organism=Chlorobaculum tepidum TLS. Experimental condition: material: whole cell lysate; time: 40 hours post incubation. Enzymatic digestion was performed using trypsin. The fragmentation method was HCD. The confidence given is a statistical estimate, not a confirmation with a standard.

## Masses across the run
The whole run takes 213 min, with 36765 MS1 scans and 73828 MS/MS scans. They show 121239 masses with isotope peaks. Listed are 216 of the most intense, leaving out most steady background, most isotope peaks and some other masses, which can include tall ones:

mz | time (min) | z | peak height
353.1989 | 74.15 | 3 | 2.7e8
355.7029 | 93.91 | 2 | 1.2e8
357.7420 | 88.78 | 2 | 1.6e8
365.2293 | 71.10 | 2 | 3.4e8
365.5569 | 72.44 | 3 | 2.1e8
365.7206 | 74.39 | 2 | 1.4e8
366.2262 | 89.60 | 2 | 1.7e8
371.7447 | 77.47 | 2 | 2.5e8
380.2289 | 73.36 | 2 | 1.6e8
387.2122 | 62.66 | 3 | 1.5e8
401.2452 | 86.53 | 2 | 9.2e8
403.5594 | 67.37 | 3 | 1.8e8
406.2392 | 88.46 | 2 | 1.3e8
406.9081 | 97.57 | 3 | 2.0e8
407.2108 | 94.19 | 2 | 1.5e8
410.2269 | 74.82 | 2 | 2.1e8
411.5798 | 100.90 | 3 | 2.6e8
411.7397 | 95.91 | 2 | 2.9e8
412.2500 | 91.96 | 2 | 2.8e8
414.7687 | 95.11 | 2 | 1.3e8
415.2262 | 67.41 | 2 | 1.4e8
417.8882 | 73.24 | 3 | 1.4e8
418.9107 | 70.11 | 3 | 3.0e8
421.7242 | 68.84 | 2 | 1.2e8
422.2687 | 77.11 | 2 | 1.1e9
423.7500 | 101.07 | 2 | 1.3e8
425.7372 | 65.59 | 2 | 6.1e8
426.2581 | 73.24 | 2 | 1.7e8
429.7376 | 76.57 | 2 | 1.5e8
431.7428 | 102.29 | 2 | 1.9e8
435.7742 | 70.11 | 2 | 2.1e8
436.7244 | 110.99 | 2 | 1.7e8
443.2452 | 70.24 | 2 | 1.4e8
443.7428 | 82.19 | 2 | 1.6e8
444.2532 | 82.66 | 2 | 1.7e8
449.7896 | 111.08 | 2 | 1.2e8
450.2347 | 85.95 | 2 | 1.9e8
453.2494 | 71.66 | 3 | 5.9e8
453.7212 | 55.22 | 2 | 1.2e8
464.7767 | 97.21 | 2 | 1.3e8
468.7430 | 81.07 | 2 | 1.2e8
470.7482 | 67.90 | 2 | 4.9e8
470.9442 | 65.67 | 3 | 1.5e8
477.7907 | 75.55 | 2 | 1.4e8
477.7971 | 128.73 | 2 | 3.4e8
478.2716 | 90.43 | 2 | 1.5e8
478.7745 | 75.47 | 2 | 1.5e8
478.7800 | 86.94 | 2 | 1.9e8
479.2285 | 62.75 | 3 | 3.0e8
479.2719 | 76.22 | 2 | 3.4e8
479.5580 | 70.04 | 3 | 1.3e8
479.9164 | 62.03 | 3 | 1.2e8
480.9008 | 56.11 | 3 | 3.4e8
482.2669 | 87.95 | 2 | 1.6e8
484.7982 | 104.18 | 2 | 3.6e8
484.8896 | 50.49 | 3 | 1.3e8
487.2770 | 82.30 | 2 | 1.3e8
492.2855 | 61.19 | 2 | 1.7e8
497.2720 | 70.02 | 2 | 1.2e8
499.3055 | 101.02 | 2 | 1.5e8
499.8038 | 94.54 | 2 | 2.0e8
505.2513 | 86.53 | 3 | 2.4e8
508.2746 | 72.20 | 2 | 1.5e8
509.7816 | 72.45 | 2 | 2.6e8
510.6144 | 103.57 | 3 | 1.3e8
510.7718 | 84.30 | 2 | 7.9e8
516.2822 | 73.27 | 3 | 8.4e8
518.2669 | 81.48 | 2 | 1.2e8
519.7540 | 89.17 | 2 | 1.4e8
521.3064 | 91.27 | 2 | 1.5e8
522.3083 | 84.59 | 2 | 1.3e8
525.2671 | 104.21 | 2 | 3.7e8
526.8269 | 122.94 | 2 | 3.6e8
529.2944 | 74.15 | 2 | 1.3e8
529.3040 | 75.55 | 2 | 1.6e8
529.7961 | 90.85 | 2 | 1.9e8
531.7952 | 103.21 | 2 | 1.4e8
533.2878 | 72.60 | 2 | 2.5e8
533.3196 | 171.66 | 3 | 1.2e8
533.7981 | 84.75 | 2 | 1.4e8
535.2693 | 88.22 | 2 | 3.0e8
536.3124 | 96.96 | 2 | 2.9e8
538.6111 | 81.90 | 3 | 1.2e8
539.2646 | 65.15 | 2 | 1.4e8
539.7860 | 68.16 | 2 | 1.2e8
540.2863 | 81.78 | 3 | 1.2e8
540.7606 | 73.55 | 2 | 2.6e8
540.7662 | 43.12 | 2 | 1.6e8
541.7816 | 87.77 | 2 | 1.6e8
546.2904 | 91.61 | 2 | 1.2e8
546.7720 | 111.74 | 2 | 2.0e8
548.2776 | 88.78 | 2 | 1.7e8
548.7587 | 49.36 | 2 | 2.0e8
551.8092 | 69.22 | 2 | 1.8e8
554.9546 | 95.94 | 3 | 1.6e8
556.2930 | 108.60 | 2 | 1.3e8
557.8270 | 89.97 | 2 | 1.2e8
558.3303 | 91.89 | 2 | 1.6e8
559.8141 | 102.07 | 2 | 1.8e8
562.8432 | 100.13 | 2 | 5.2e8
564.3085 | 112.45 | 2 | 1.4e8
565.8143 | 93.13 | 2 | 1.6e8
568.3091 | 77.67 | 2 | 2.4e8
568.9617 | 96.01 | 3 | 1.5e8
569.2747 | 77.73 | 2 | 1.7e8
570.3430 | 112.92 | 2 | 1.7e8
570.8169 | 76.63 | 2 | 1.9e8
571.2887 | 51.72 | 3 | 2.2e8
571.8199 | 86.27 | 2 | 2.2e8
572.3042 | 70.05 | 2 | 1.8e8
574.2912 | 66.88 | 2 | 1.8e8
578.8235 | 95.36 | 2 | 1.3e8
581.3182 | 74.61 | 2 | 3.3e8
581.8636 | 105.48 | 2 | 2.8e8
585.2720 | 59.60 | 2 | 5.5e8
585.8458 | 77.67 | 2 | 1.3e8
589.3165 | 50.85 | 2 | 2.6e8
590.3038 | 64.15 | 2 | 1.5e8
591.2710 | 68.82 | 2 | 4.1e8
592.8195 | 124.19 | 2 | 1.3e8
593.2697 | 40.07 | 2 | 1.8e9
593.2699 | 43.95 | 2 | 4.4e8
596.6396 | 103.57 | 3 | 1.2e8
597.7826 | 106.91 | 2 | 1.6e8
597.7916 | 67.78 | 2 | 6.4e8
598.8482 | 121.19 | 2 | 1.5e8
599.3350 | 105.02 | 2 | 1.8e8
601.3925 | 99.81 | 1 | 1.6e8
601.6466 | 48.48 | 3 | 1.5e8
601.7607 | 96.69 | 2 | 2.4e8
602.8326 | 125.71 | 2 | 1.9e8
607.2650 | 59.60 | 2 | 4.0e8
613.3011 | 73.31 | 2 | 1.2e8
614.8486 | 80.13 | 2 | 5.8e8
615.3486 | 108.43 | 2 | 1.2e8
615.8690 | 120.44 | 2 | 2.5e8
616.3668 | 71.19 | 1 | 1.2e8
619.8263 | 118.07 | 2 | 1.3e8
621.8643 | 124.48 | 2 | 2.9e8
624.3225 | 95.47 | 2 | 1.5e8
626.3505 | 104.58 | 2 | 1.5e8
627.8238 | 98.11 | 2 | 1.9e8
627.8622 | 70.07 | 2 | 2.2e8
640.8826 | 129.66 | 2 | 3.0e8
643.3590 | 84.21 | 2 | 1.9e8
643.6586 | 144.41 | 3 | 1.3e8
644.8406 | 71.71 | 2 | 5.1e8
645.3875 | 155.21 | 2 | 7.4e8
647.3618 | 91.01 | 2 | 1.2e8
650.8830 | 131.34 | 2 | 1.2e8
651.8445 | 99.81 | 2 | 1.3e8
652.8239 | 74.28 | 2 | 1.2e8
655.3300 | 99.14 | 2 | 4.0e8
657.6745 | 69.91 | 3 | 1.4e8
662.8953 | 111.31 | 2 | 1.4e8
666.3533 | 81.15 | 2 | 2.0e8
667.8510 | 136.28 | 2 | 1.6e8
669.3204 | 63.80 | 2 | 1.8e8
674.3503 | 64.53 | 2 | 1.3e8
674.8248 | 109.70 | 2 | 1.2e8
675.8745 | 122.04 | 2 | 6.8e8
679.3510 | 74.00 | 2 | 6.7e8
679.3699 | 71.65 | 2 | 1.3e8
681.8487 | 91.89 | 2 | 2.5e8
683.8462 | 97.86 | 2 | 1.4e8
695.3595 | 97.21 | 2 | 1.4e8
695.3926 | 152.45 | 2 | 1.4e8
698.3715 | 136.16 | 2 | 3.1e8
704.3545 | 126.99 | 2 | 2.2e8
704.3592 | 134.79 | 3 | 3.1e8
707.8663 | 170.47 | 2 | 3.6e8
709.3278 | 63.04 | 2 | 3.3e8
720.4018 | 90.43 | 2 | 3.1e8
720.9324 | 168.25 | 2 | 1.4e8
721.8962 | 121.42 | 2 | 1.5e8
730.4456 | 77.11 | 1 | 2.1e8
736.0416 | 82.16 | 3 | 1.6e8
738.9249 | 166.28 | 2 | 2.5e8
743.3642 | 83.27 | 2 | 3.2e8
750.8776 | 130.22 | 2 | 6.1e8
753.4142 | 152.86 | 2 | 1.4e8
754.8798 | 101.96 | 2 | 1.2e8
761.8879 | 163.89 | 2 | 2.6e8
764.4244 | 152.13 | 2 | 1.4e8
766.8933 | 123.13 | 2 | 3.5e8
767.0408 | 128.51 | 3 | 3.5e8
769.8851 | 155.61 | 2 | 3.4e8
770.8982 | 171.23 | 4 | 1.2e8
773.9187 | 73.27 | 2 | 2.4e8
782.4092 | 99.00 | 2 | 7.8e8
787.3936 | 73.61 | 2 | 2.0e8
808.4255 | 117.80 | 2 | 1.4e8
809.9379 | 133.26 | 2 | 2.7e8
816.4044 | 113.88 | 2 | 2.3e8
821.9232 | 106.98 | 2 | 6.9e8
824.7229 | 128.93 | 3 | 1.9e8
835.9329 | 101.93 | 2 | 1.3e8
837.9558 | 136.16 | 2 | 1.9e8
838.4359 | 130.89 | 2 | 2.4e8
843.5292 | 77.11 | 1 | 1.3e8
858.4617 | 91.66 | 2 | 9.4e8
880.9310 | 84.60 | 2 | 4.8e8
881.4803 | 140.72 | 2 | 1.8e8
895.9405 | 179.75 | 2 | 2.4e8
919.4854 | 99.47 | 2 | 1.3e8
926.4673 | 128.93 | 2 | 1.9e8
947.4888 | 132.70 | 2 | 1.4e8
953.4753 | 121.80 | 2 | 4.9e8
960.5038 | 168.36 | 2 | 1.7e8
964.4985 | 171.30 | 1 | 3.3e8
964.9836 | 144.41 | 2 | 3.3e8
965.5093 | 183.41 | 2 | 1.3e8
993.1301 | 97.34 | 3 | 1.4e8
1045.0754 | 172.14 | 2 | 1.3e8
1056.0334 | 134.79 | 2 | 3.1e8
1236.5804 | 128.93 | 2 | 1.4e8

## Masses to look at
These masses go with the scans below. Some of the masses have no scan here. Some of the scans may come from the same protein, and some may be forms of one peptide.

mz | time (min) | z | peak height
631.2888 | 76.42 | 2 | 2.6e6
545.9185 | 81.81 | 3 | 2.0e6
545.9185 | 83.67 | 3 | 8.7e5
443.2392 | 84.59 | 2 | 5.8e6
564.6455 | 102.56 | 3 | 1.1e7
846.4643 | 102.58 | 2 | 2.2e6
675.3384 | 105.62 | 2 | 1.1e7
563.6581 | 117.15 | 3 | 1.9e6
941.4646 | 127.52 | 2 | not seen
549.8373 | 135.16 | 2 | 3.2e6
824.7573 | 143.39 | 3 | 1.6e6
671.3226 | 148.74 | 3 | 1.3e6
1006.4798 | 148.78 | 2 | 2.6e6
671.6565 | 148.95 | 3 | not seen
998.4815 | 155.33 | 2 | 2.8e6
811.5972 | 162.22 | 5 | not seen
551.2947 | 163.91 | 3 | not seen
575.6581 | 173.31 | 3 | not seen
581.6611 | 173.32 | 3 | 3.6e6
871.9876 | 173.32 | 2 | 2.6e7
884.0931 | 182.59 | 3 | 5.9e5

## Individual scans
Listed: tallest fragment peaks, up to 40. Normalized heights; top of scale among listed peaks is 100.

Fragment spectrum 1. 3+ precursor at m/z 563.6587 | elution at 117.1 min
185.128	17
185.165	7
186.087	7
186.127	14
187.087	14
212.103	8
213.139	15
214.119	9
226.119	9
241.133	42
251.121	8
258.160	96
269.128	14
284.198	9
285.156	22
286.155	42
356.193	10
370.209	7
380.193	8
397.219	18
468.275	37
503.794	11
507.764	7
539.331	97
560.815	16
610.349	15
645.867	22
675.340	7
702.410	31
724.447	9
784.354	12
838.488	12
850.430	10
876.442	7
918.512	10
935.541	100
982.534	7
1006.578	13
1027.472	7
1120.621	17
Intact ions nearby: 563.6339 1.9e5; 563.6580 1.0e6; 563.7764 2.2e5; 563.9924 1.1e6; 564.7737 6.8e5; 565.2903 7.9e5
Fragment annotation:
539.331,y5
724.447,y7
838.488,y8
935.541,y9
468.275,y9^2
1006.578,y10
503.794,y10^2
1120.621,y11
560.815,y11^2
610.349,y12^2
645.867,y13^2
702.410,y14^2
286.155,b2
918.512,y9-NH3
258.160,a2
185.128,int IA
186.087,int NA
212.103,int PN
214.119,int VN
284.198,int VIA
285.156,int AVN
356.193,int AVNA
397.219,int PNGK
First choice: WVIAVNAPNGKPPGIR (99%)

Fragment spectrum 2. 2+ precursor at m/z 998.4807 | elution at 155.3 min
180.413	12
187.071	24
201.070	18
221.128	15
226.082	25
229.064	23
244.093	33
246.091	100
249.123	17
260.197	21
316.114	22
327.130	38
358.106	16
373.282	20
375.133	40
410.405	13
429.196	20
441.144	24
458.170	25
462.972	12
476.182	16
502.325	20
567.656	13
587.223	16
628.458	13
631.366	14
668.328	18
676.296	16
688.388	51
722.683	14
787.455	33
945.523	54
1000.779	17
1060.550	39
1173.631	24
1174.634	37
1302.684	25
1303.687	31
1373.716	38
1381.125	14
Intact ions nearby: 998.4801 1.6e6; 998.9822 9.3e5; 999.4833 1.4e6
Fragment annotation:
260.197,y2
373.282,y3
502.325,y4
631.366,y5
688.388,y6
787.455,y7
945.523,y9
1060.550,y10
1173.631,y11
1302.684,y12
1373.716,y13
246.091,b2
375.133,b3
476.182,b4
229.064,b2-NH3
358.106,b3-NH3
458.170,b4-H2O
187.071,int GE
221.128,int TF-CO
226.082,int NE-H2O
244.093,int NE
249.123,int TF
316.114,int GEE
429.196,int AELD
1303.687,y12 isotope
First choice: MNETFAELDGTVGEELLK (99%)

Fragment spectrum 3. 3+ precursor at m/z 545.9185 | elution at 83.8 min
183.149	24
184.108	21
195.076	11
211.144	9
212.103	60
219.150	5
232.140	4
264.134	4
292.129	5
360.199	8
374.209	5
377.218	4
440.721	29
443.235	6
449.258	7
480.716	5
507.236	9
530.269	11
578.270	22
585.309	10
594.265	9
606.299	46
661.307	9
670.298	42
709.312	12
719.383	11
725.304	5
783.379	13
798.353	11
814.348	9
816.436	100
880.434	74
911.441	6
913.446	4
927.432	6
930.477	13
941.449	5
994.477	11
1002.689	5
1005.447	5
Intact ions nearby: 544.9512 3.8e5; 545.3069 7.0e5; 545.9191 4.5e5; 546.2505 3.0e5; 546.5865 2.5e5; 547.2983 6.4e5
Fragment annotation:
578.270,y5
725.304,y6
798.353,b9
911.441,b10
661.307,y6-CH4SO
994.477,b11-CH4SO
First choice: GMSHITGGGLM[Oxidation]GNTMR (40%) / GM[Oxidation]SHITGGGLMGNTMR (15%) / anything else (45%)
Localization is not certain.

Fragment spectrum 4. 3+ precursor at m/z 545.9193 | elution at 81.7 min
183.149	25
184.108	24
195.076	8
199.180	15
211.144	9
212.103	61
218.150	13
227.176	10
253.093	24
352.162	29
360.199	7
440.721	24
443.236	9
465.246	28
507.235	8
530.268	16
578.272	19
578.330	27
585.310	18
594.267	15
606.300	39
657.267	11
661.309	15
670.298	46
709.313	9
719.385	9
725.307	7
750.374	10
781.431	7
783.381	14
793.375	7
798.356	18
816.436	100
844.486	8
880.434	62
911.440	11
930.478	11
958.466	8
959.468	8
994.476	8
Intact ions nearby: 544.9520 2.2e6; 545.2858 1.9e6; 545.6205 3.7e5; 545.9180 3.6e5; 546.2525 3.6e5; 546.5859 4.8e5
Fragment annotation:
578.272,y5
725.307,y6
798.356,b9
911.440,b10
661.309,y6-CH4SO
994.476,b11-CH4SO
First choice: GMSHITGGGLM[Oxidation]GNTMR (40%) / GMSHITGGGLMGNTM[Oxidation]R (20%) / anything else (40%)
Localization is not certain.

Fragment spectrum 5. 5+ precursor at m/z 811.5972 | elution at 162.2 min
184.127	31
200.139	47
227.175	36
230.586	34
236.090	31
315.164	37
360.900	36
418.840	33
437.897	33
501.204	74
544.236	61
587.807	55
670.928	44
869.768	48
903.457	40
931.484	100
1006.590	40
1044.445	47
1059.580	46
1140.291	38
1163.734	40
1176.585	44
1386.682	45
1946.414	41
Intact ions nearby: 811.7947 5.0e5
Fragment annotation:
931.484,y8
1059.580,y9
587.807,y10^2
1386.682,y12
501.204,b5
1044.445,b10
544.236,int PPSFD
First choice: NSNNAPPSFDLILLGLGDDGHTASLM[Oxidation]PDDKGALEEKER picked at isotope +1 (60%) / anything else (40%)

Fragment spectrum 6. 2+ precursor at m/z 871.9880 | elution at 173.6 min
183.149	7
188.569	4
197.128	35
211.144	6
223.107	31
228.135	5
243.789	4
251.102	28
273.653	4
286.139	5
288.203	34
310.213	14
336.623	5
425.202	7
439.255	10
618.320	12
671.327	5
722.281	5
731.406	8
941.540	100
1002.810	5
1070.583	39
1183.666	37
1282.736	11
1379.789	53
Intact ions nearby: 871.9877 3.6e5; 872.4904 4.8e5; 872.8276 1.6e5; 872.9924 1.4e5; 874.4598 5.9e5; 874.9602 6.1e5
Fragment annotation:
288.203,y2
618.320,y6
731.406,y7
941.540,y9
1070.583,y10
1183.666,y11
1282.736,y12
1379.789,y13
251.102,b2
223.107,a2
183.149,int LP-CO
197.128,int PV
211.144,int LP
286.139,int GDL
310.213,int LPV
439.255,int PVIE
First choice: SYLPVIEPLLGTGDLR (99%)

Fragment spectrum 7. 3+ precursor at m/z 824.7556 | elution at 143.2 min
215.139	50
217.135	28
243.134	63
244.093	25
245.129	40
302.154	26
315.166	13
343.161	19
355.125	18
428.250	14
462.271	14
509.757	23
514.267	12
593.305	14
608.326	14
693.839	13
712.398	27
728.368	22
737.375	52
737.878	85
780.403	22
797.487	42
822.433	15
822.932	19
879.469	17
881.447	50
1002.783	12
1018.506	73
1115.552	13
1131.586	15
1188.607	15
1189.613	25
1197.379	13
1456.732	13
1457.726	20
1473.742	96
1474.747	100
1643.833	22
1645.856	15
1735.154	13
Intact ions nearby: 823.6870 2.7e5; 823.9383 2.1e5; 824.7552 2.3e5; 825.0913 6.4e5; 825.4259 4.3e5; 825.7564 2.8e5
Fragment annotation:
780.403,y7
881.447,y8
1018.506,y9
509.757,y9^2
1131.586,y10
1188.607,y11
1473.742,y14
737.375,y14^2
1643.833,y16
822.433,y16^2
1115.552,y22^2
243.134,b2
1456.732,y14-NH3
728.368,y14-H2O^2
215.139,a2
244.093,int AGD
302.154,int MIG
343.161,int AGDV
593.305,int PSTGLH
737.878,y14^2 isotope
822.932,y16^2 isotope
1457.726,y14-NH3 isotope
1474.747,y14 isotope
First choice: IEAGDVMIGLPSTGLHTNGYSLAR (90%)

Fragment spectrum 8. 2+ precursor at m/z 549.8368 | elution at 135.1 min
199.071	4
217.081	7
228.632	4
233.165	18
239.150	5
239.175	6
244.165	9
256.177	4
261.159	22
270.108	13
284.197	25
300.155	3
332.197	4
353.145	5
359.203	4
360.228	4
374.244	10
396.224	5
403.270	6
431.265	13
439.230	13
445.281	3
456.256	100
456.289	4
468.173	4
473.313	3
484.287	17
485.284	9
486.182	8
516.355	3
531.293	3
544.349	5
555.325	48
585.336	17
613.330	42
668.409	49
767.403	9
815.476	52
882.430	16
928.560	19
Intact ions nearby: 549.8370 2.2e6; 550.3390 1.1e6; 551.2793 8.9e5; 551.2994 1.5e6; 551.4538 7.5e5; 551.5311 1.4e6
Fragment annotation:
359.203,y3
456.256,y4
555.325,y5
668.409,y6
815.476,y7
928.560,y8
284.197,b3
431.265,b4
544.349,b5
439.230,y4-NH3
403.270,a4
516.355,a5
233.165,int LF-CO
261.159,int LF
360.228,int VLF
374.244,int LFL
473.313,int VLFL
First choice: AVLFLVPPSR (99%)

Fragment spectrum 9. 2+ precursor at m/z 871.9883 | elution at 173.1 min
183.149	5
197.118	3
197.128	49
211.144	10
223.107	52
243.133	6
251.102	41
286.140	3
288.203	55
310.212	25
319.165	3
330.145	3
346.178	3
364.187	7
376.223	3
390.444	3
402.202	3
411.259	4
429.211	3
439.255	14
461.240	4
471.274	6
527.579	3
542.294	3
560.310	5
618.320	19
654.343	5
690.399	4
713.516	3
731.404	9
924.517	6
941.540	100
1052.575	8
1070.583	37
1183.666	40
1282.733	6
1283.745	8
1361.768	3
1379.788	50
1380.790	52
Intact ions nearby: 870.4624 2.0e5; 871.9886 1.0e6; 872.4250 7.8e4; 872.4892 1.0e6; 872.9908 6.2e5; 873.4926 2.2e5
Same precursor as scan 6. Shared peaks include scan 6's y2, y6, y7, y9, y10, y11, y12 and y13.
Fragment annotation:
288.203,y2
618.320,y6
731.404,y7
941.540,y9
471.274,y9^2
1070.583,y10
1183.666,y11
1282.733,y12
1379.788,y13
690.399,y13^2
251.102,b2
364.187,b3
461.240,b4
560.310,b5
924.517,y9-NH3
1052.575,y10-H2O
1361.768,y13-H2O
346.178,b3-H2O
542.294,b5-H2O
223.107,a2
183.149,int LP-CO
197.128,int PV
211.144,int LP
243.133,int IE
286.140,int GDL
310.212,int LPV
439.255,int PVIE
1283.745,y12 isotope
1380.790,y13 isotope
First choice: SYLPVIEPLLGTGDLR (99%)

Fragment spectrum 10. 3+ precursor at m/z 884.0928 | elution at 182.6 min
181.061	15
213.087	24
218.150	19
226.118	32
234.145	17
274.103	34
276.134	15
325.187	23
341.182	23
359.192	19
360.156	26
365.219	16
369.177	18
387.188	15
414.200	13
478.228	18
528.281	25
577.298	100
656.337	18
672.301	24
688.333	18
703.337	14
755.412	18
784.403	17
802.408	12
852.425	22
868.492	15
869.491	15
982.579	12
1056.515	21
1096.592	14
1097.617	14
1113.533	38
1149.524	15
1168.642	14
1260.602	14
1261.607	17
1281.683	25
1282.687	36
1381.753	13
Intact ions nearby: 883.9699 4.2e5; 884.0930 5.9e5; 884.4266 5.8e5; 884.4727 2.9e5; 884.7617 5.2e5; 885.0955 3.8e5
Fragment annotation:
218.150,y2
365.219,y3
577.298,y5
852.425,y7
1056.515,y9
1113.533,y10
1260.602,y11
1261.607,y23^2
478.228,b4
703.337,b6
802.408,b7
1149.524,b10
688.333,y6-NH3
213.087,b2-NH3
360.156,b3-NH3
784.403,b7-H2O
226.118,int PQ
276.134,int FQ
325.187,int PQV
672.301,int PQVMTD
First choice: QTFTPQVMTDIGAFGGFFQPDFAK (99%)
Likely interfering peptide: ESGLVNADILVQFFSK (2+), giving y2 234.145, b3 274.103, b4 387.188, y4 528.281, y5 656.337, y6 755.412, y7 868.492, y11 1281.683

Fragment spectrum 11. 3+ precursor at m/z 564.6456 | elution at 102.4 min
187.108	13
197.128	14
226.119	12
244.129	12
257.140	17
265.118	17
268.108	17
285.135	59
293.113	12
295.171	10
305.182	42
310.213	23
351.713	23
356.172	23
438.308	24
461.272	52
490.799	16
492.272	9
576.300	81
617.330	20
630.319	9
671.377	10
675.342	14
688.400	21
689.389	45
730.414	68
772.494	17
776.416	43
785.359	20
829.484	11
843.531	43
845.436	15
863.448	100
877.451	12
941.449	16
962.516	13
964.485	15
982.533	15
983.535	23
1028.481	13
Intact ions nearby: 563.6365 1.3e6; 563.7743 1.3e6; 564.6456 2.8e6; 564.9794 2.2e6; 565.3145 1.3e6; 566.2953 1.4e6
Fragment annotation:
305.182,y3
461.272,y5
576.300,y6
689.389,y7
776.416,y8
863.448,y9
962.516,y10
293.113,b2
617.330,b5
730.414,b6
829.484,b7
671.377,y7-H2O
845.436,y9-H2O
265.118,a2
187.108,int VS
197.128,int PV
310.213,int PVL
438.308,int KPVL
First choice: YEKPVLVSSIDGVGTK (99%)

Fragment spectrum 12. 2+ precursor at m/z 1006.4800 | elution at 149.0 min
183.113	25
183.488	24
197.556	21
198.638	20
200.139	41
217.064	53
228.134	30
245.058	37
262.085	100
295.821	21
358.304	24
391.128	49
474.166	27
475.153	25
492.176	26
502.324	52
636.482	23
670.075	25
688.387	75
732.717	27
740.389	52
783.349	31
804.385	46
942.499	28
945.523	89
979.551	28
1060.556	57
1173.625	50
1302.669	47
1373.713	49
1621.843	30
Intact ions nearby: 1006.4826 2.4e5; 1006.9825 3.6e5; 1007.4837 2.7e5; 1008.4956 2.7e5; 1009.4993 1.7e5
Compared with scan 2, the neutral mass is about 16.00 Da heavier. Shared peaks include scan 2's y4, y6, y9, y10, y11, y12 and y13. Moved by the same mass: scan 2's b2 to 262.085, b3 to 391.128, b4 to 492.176.
Fragment annotation:
502.324,y4
688.387,y6
945.523,y9
1060.556,y10
1173.625,y11
1302.669,y12
1373.713,y13
1621.843,y15
262.085,b2
391.128,b3
492.176,b4
245.058,b2-NH3
474.166,b4-H2O
475.153,b4-NH3
First choice: M[Oxidation]NETFAELDGTVGEELLK (99%)

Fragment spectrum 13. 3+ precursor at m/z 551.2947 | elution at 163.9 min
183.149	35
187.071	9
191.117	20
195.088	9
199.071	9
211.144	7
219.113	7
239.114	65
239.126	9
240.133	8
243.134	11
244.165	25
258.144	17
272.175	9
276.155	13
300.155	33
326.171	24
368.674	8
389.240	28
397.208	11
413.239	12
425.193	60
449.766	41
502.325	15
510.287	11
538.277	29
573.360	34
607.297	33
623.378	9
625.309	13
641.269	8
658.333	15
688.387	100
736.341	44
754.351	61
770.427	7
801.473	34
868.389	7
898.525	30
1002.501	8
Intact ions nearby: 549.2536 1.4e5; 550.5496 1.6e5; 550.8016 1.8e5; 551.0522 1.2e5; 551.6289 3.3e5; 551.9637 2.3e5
Fragment annotation:
276.155,y2
389.240,y3
502.325,y4
573.360,y5
688.387,y6
801.473,y7
898.525,y8
449.766,y8^2
239.114,b2
425.193,b3
538.277,b4
625.309,b5
754.351,b6
258.144,y2-H2O
607.297,b5-H2O
736.341,b6-H2O
368.674,b6-H2O^2
183.149,int PL-CO
187.071,int DA
211.144,int PL
243.134,int LE
300.155,int LDA
326.171,int PLD
397.208,int PLDA
413.239,int LDAL
623.378,int PLDALL
First choice: THWISEPLDALLEK (99%)

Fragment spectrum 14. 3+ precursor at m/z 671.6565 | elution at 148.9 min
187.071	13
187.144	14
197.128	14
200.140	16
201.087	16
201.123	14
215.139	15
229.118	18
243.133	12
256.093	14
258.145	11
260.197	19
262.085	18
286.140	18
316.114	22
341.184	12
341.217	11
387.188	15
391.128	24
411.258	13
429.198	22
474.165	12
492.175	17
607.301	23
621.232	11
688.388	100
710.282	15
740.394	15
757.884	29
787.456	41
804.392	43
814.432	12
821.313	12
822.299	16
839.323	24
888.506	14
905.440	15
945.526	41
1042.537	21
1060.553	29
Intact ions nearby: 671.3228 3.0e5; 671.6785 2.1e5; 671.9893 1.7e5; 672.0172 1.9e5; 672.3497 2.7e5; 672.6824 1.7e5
Fragment annotation:
260.197,y2
187.144,y3^2
688.388,y6
787.456,y7
888.506,y8
945.526,y9
1060.553,y10
262.085,b2
391.128,b3
492.175,b4
710.282,b6
839.323,b7
1042.537,y10-H2O
474.165,b4-H2O
621.232,b5-H2O
821.313,b7-H2O
822.299,b7-NH3
187.071,int GE
201.087,int AE
201.123,int TV
215.139,int EL-CO
229.118,int LD
243.133,int EL
258.145,int GTV
286.140,int LDG
316.114,int GEE
387.188,int LDGT
429.198,int AELD
First choice: M[Oxidation]NETFAELDGTVGEELLK picked at isotope +1 (99%)

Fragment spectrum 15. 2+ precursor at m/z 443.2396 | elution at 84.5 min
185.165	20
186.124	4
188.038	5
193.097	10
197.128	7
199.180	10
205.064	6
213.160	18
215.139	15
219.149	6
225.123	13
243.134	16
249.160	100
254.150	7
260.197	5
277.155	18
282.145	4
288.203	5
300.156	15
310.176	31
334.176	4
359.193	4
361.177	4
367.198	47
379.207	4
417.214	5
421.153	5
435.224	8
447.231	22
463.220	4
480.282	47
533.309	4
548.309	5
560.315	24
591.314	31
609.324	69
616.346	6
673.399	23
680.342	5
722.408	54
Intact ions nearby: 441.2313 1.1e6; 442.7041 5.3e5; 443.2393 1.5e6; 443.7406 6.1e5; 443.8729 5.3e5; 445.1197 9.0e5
Fragment annotation:
310.176,y2
367.198,y3
480.282,y4
609.324,y5
722.408,y6
277.155,b2
591.314,y5-H2O
249.160,a2
215.139,int LE-CO
225.123,int LE-H2O
243.134,int LE
282.145,int ELG-H2O
300.156,int ELG
334.176,int LGY
463.220,int ELGY
First choice: YLELGYK (99%)

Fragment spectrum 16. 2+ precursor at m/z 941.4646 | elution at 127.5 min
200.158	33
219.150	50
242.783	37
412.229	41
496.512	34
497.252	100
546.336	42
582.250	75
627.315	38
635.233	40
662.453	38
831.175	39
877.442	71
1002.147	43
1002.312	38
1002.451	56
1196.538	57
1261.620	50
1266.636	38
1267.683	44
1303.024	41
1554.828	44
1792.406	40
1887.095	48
Fragment annotation: none made
First choice: none found

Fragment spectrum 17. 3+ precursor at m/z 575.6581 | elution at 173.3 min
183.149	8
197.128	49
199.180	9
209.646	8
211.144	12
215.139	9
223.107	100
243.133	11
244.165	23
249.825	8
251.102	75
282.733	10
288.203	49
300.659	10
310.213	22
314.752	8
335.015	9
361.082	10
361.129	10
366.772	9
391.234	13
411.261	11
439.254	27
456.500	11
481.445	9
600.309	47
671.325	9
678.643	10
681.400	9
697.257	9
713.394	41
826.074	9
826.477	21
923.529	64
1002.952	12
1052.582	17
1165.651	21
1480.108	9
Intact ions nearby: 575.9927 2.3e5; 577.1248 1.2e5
Fragment annotation:
288.203,y2
600.309,y6
300.659,y6^2
713.394,y7
826.477,y8
923.529,y9
1052.582,y10
1165.651,y11
251.102,b2
223.107,a2
183.149,int LP-CO
197.128,int PV
211.144,int LP
215.139,int IE-CO
243.133,int IE
310.213,int LPV
439.254,int PVIE
First choice: SYLPVIEPLLGTGD[Dehydrated]LR (45%) / SYLPVIEPLLGT[Dehydrated]GDLR (45%)
Localization is not certain.

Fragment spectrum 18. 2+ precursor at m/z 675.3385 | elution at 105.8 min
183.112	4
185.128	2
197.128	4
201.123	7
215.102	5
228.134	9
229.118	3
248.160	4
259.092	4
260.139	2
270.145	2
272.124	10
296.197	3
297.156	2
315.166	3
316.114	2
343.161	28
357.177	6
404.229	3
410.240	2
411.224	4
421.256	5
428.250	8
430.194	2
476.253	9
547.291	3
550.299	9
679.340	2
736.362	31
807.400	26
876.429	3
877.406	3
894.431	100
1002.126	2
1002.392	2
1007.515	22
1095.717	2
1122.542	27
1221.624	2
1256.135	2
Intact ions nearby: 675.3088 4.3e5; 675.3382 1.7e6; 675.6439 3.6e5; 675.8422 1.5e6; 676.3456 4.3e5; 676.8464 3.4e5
Fragment annotation:
421.256,y3
550.299,y4
679.340,y5
736.362,y6
807.400,y7
894.431,y8
1007.515,y9
1122.542,y10
228.134,b3
343.161,b4
404.229,y3-NH3
877.406,y8-NH3
315.166,a4
183.112,int IS-H2O
201.123,int IS
215.102,int VD
229.118,int DI
259.092,int EE
272.124,int GVD
316.114,int GEE
First choice: AGVDISAGEEFVR (99%)

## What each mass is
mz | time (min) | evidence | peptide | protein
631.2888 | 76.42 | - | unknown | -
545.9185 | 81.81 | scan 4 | GMSHITGGGLM[Oxidation]GNTMR (only a guess) | purM, if the peptide is right
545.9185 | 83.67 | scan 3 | GMSHITGGGLM[Oxidation]GNTMR (only a guess) | purM, if the peptide is right
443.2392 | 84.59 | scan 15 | YLELGYK | pgl
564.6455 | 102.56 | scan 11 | YEKPVLVSSIDGVGTK | purM
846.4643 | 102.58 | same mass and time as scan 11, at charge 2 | YEKPVLVSSIDGVGTK | purM
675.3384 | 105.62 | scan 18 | AGVDISAGEEFVR | purM
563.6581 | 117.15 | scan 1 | WVIAVNAPNGKPPGIR | pgl
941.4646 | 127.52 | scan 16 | unknown | -
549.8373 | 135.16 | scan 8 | AVLFLVPPSR | pgl
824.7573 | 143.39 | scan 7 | IEAGDVMIGLPSTGLHTNGYSLAR | purM
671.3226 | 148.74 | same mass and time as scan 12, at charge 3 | M[Oxidation]NETFAELDGTVGEELLK | purM
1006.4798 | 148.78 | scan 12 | M[Oxidation]NETFAELDGTVGEELLK | purM
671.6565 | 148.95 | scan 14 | M[Oxidation]NETFAELDGTVGEELLK picked at isotope +1 | purM
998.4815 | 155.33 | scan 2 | MNETFAELDGTVGEELLK | purM
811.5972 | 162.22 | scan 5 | NSNNAPPSFDLILLGLGDDGHTASLM[Oxidation]PDDKGALEEKER picked at isotope +1 (uncertain) | pgl, if the peptide is right
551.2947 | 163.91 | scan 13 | THWISEPLDALLEK | pgl
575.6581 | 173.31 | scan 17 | SYLPVIEPLLGTGD[Dehydrated]LR (site uncertain) | purM
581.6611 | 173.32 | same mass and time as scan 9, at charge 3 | SYLPVIEPLLGTGDLR | purM
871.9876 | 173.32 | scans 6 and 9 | SYLPVIEPLLGTGDLR | purM
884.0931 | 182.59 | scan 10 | QTFTPQVMTDIGAFGGFFQPDFAK | purM

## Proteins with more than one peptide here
- Scans 1, 8, 13 and 15: 4 peptides of 6-phosphogluconolactonase (pgl, Q8KBB8). These scans cover residues 5-18, 63-69, 195-210 and 223-232 of its 267 residues. Scan 5 may belong here too.
- Scans 2, 6, 7, 9, 10, 11, 12, 14, 17 and 18: 6 peptides of Phosphoribosylformylglycinamidine cyclo-ligase (purM, Q8KG74). These scans cover residues 6-18, 26-65, 170-193, 200-217 and 221-236 of its 329 residues. Scans 3 and 4 may belong here too.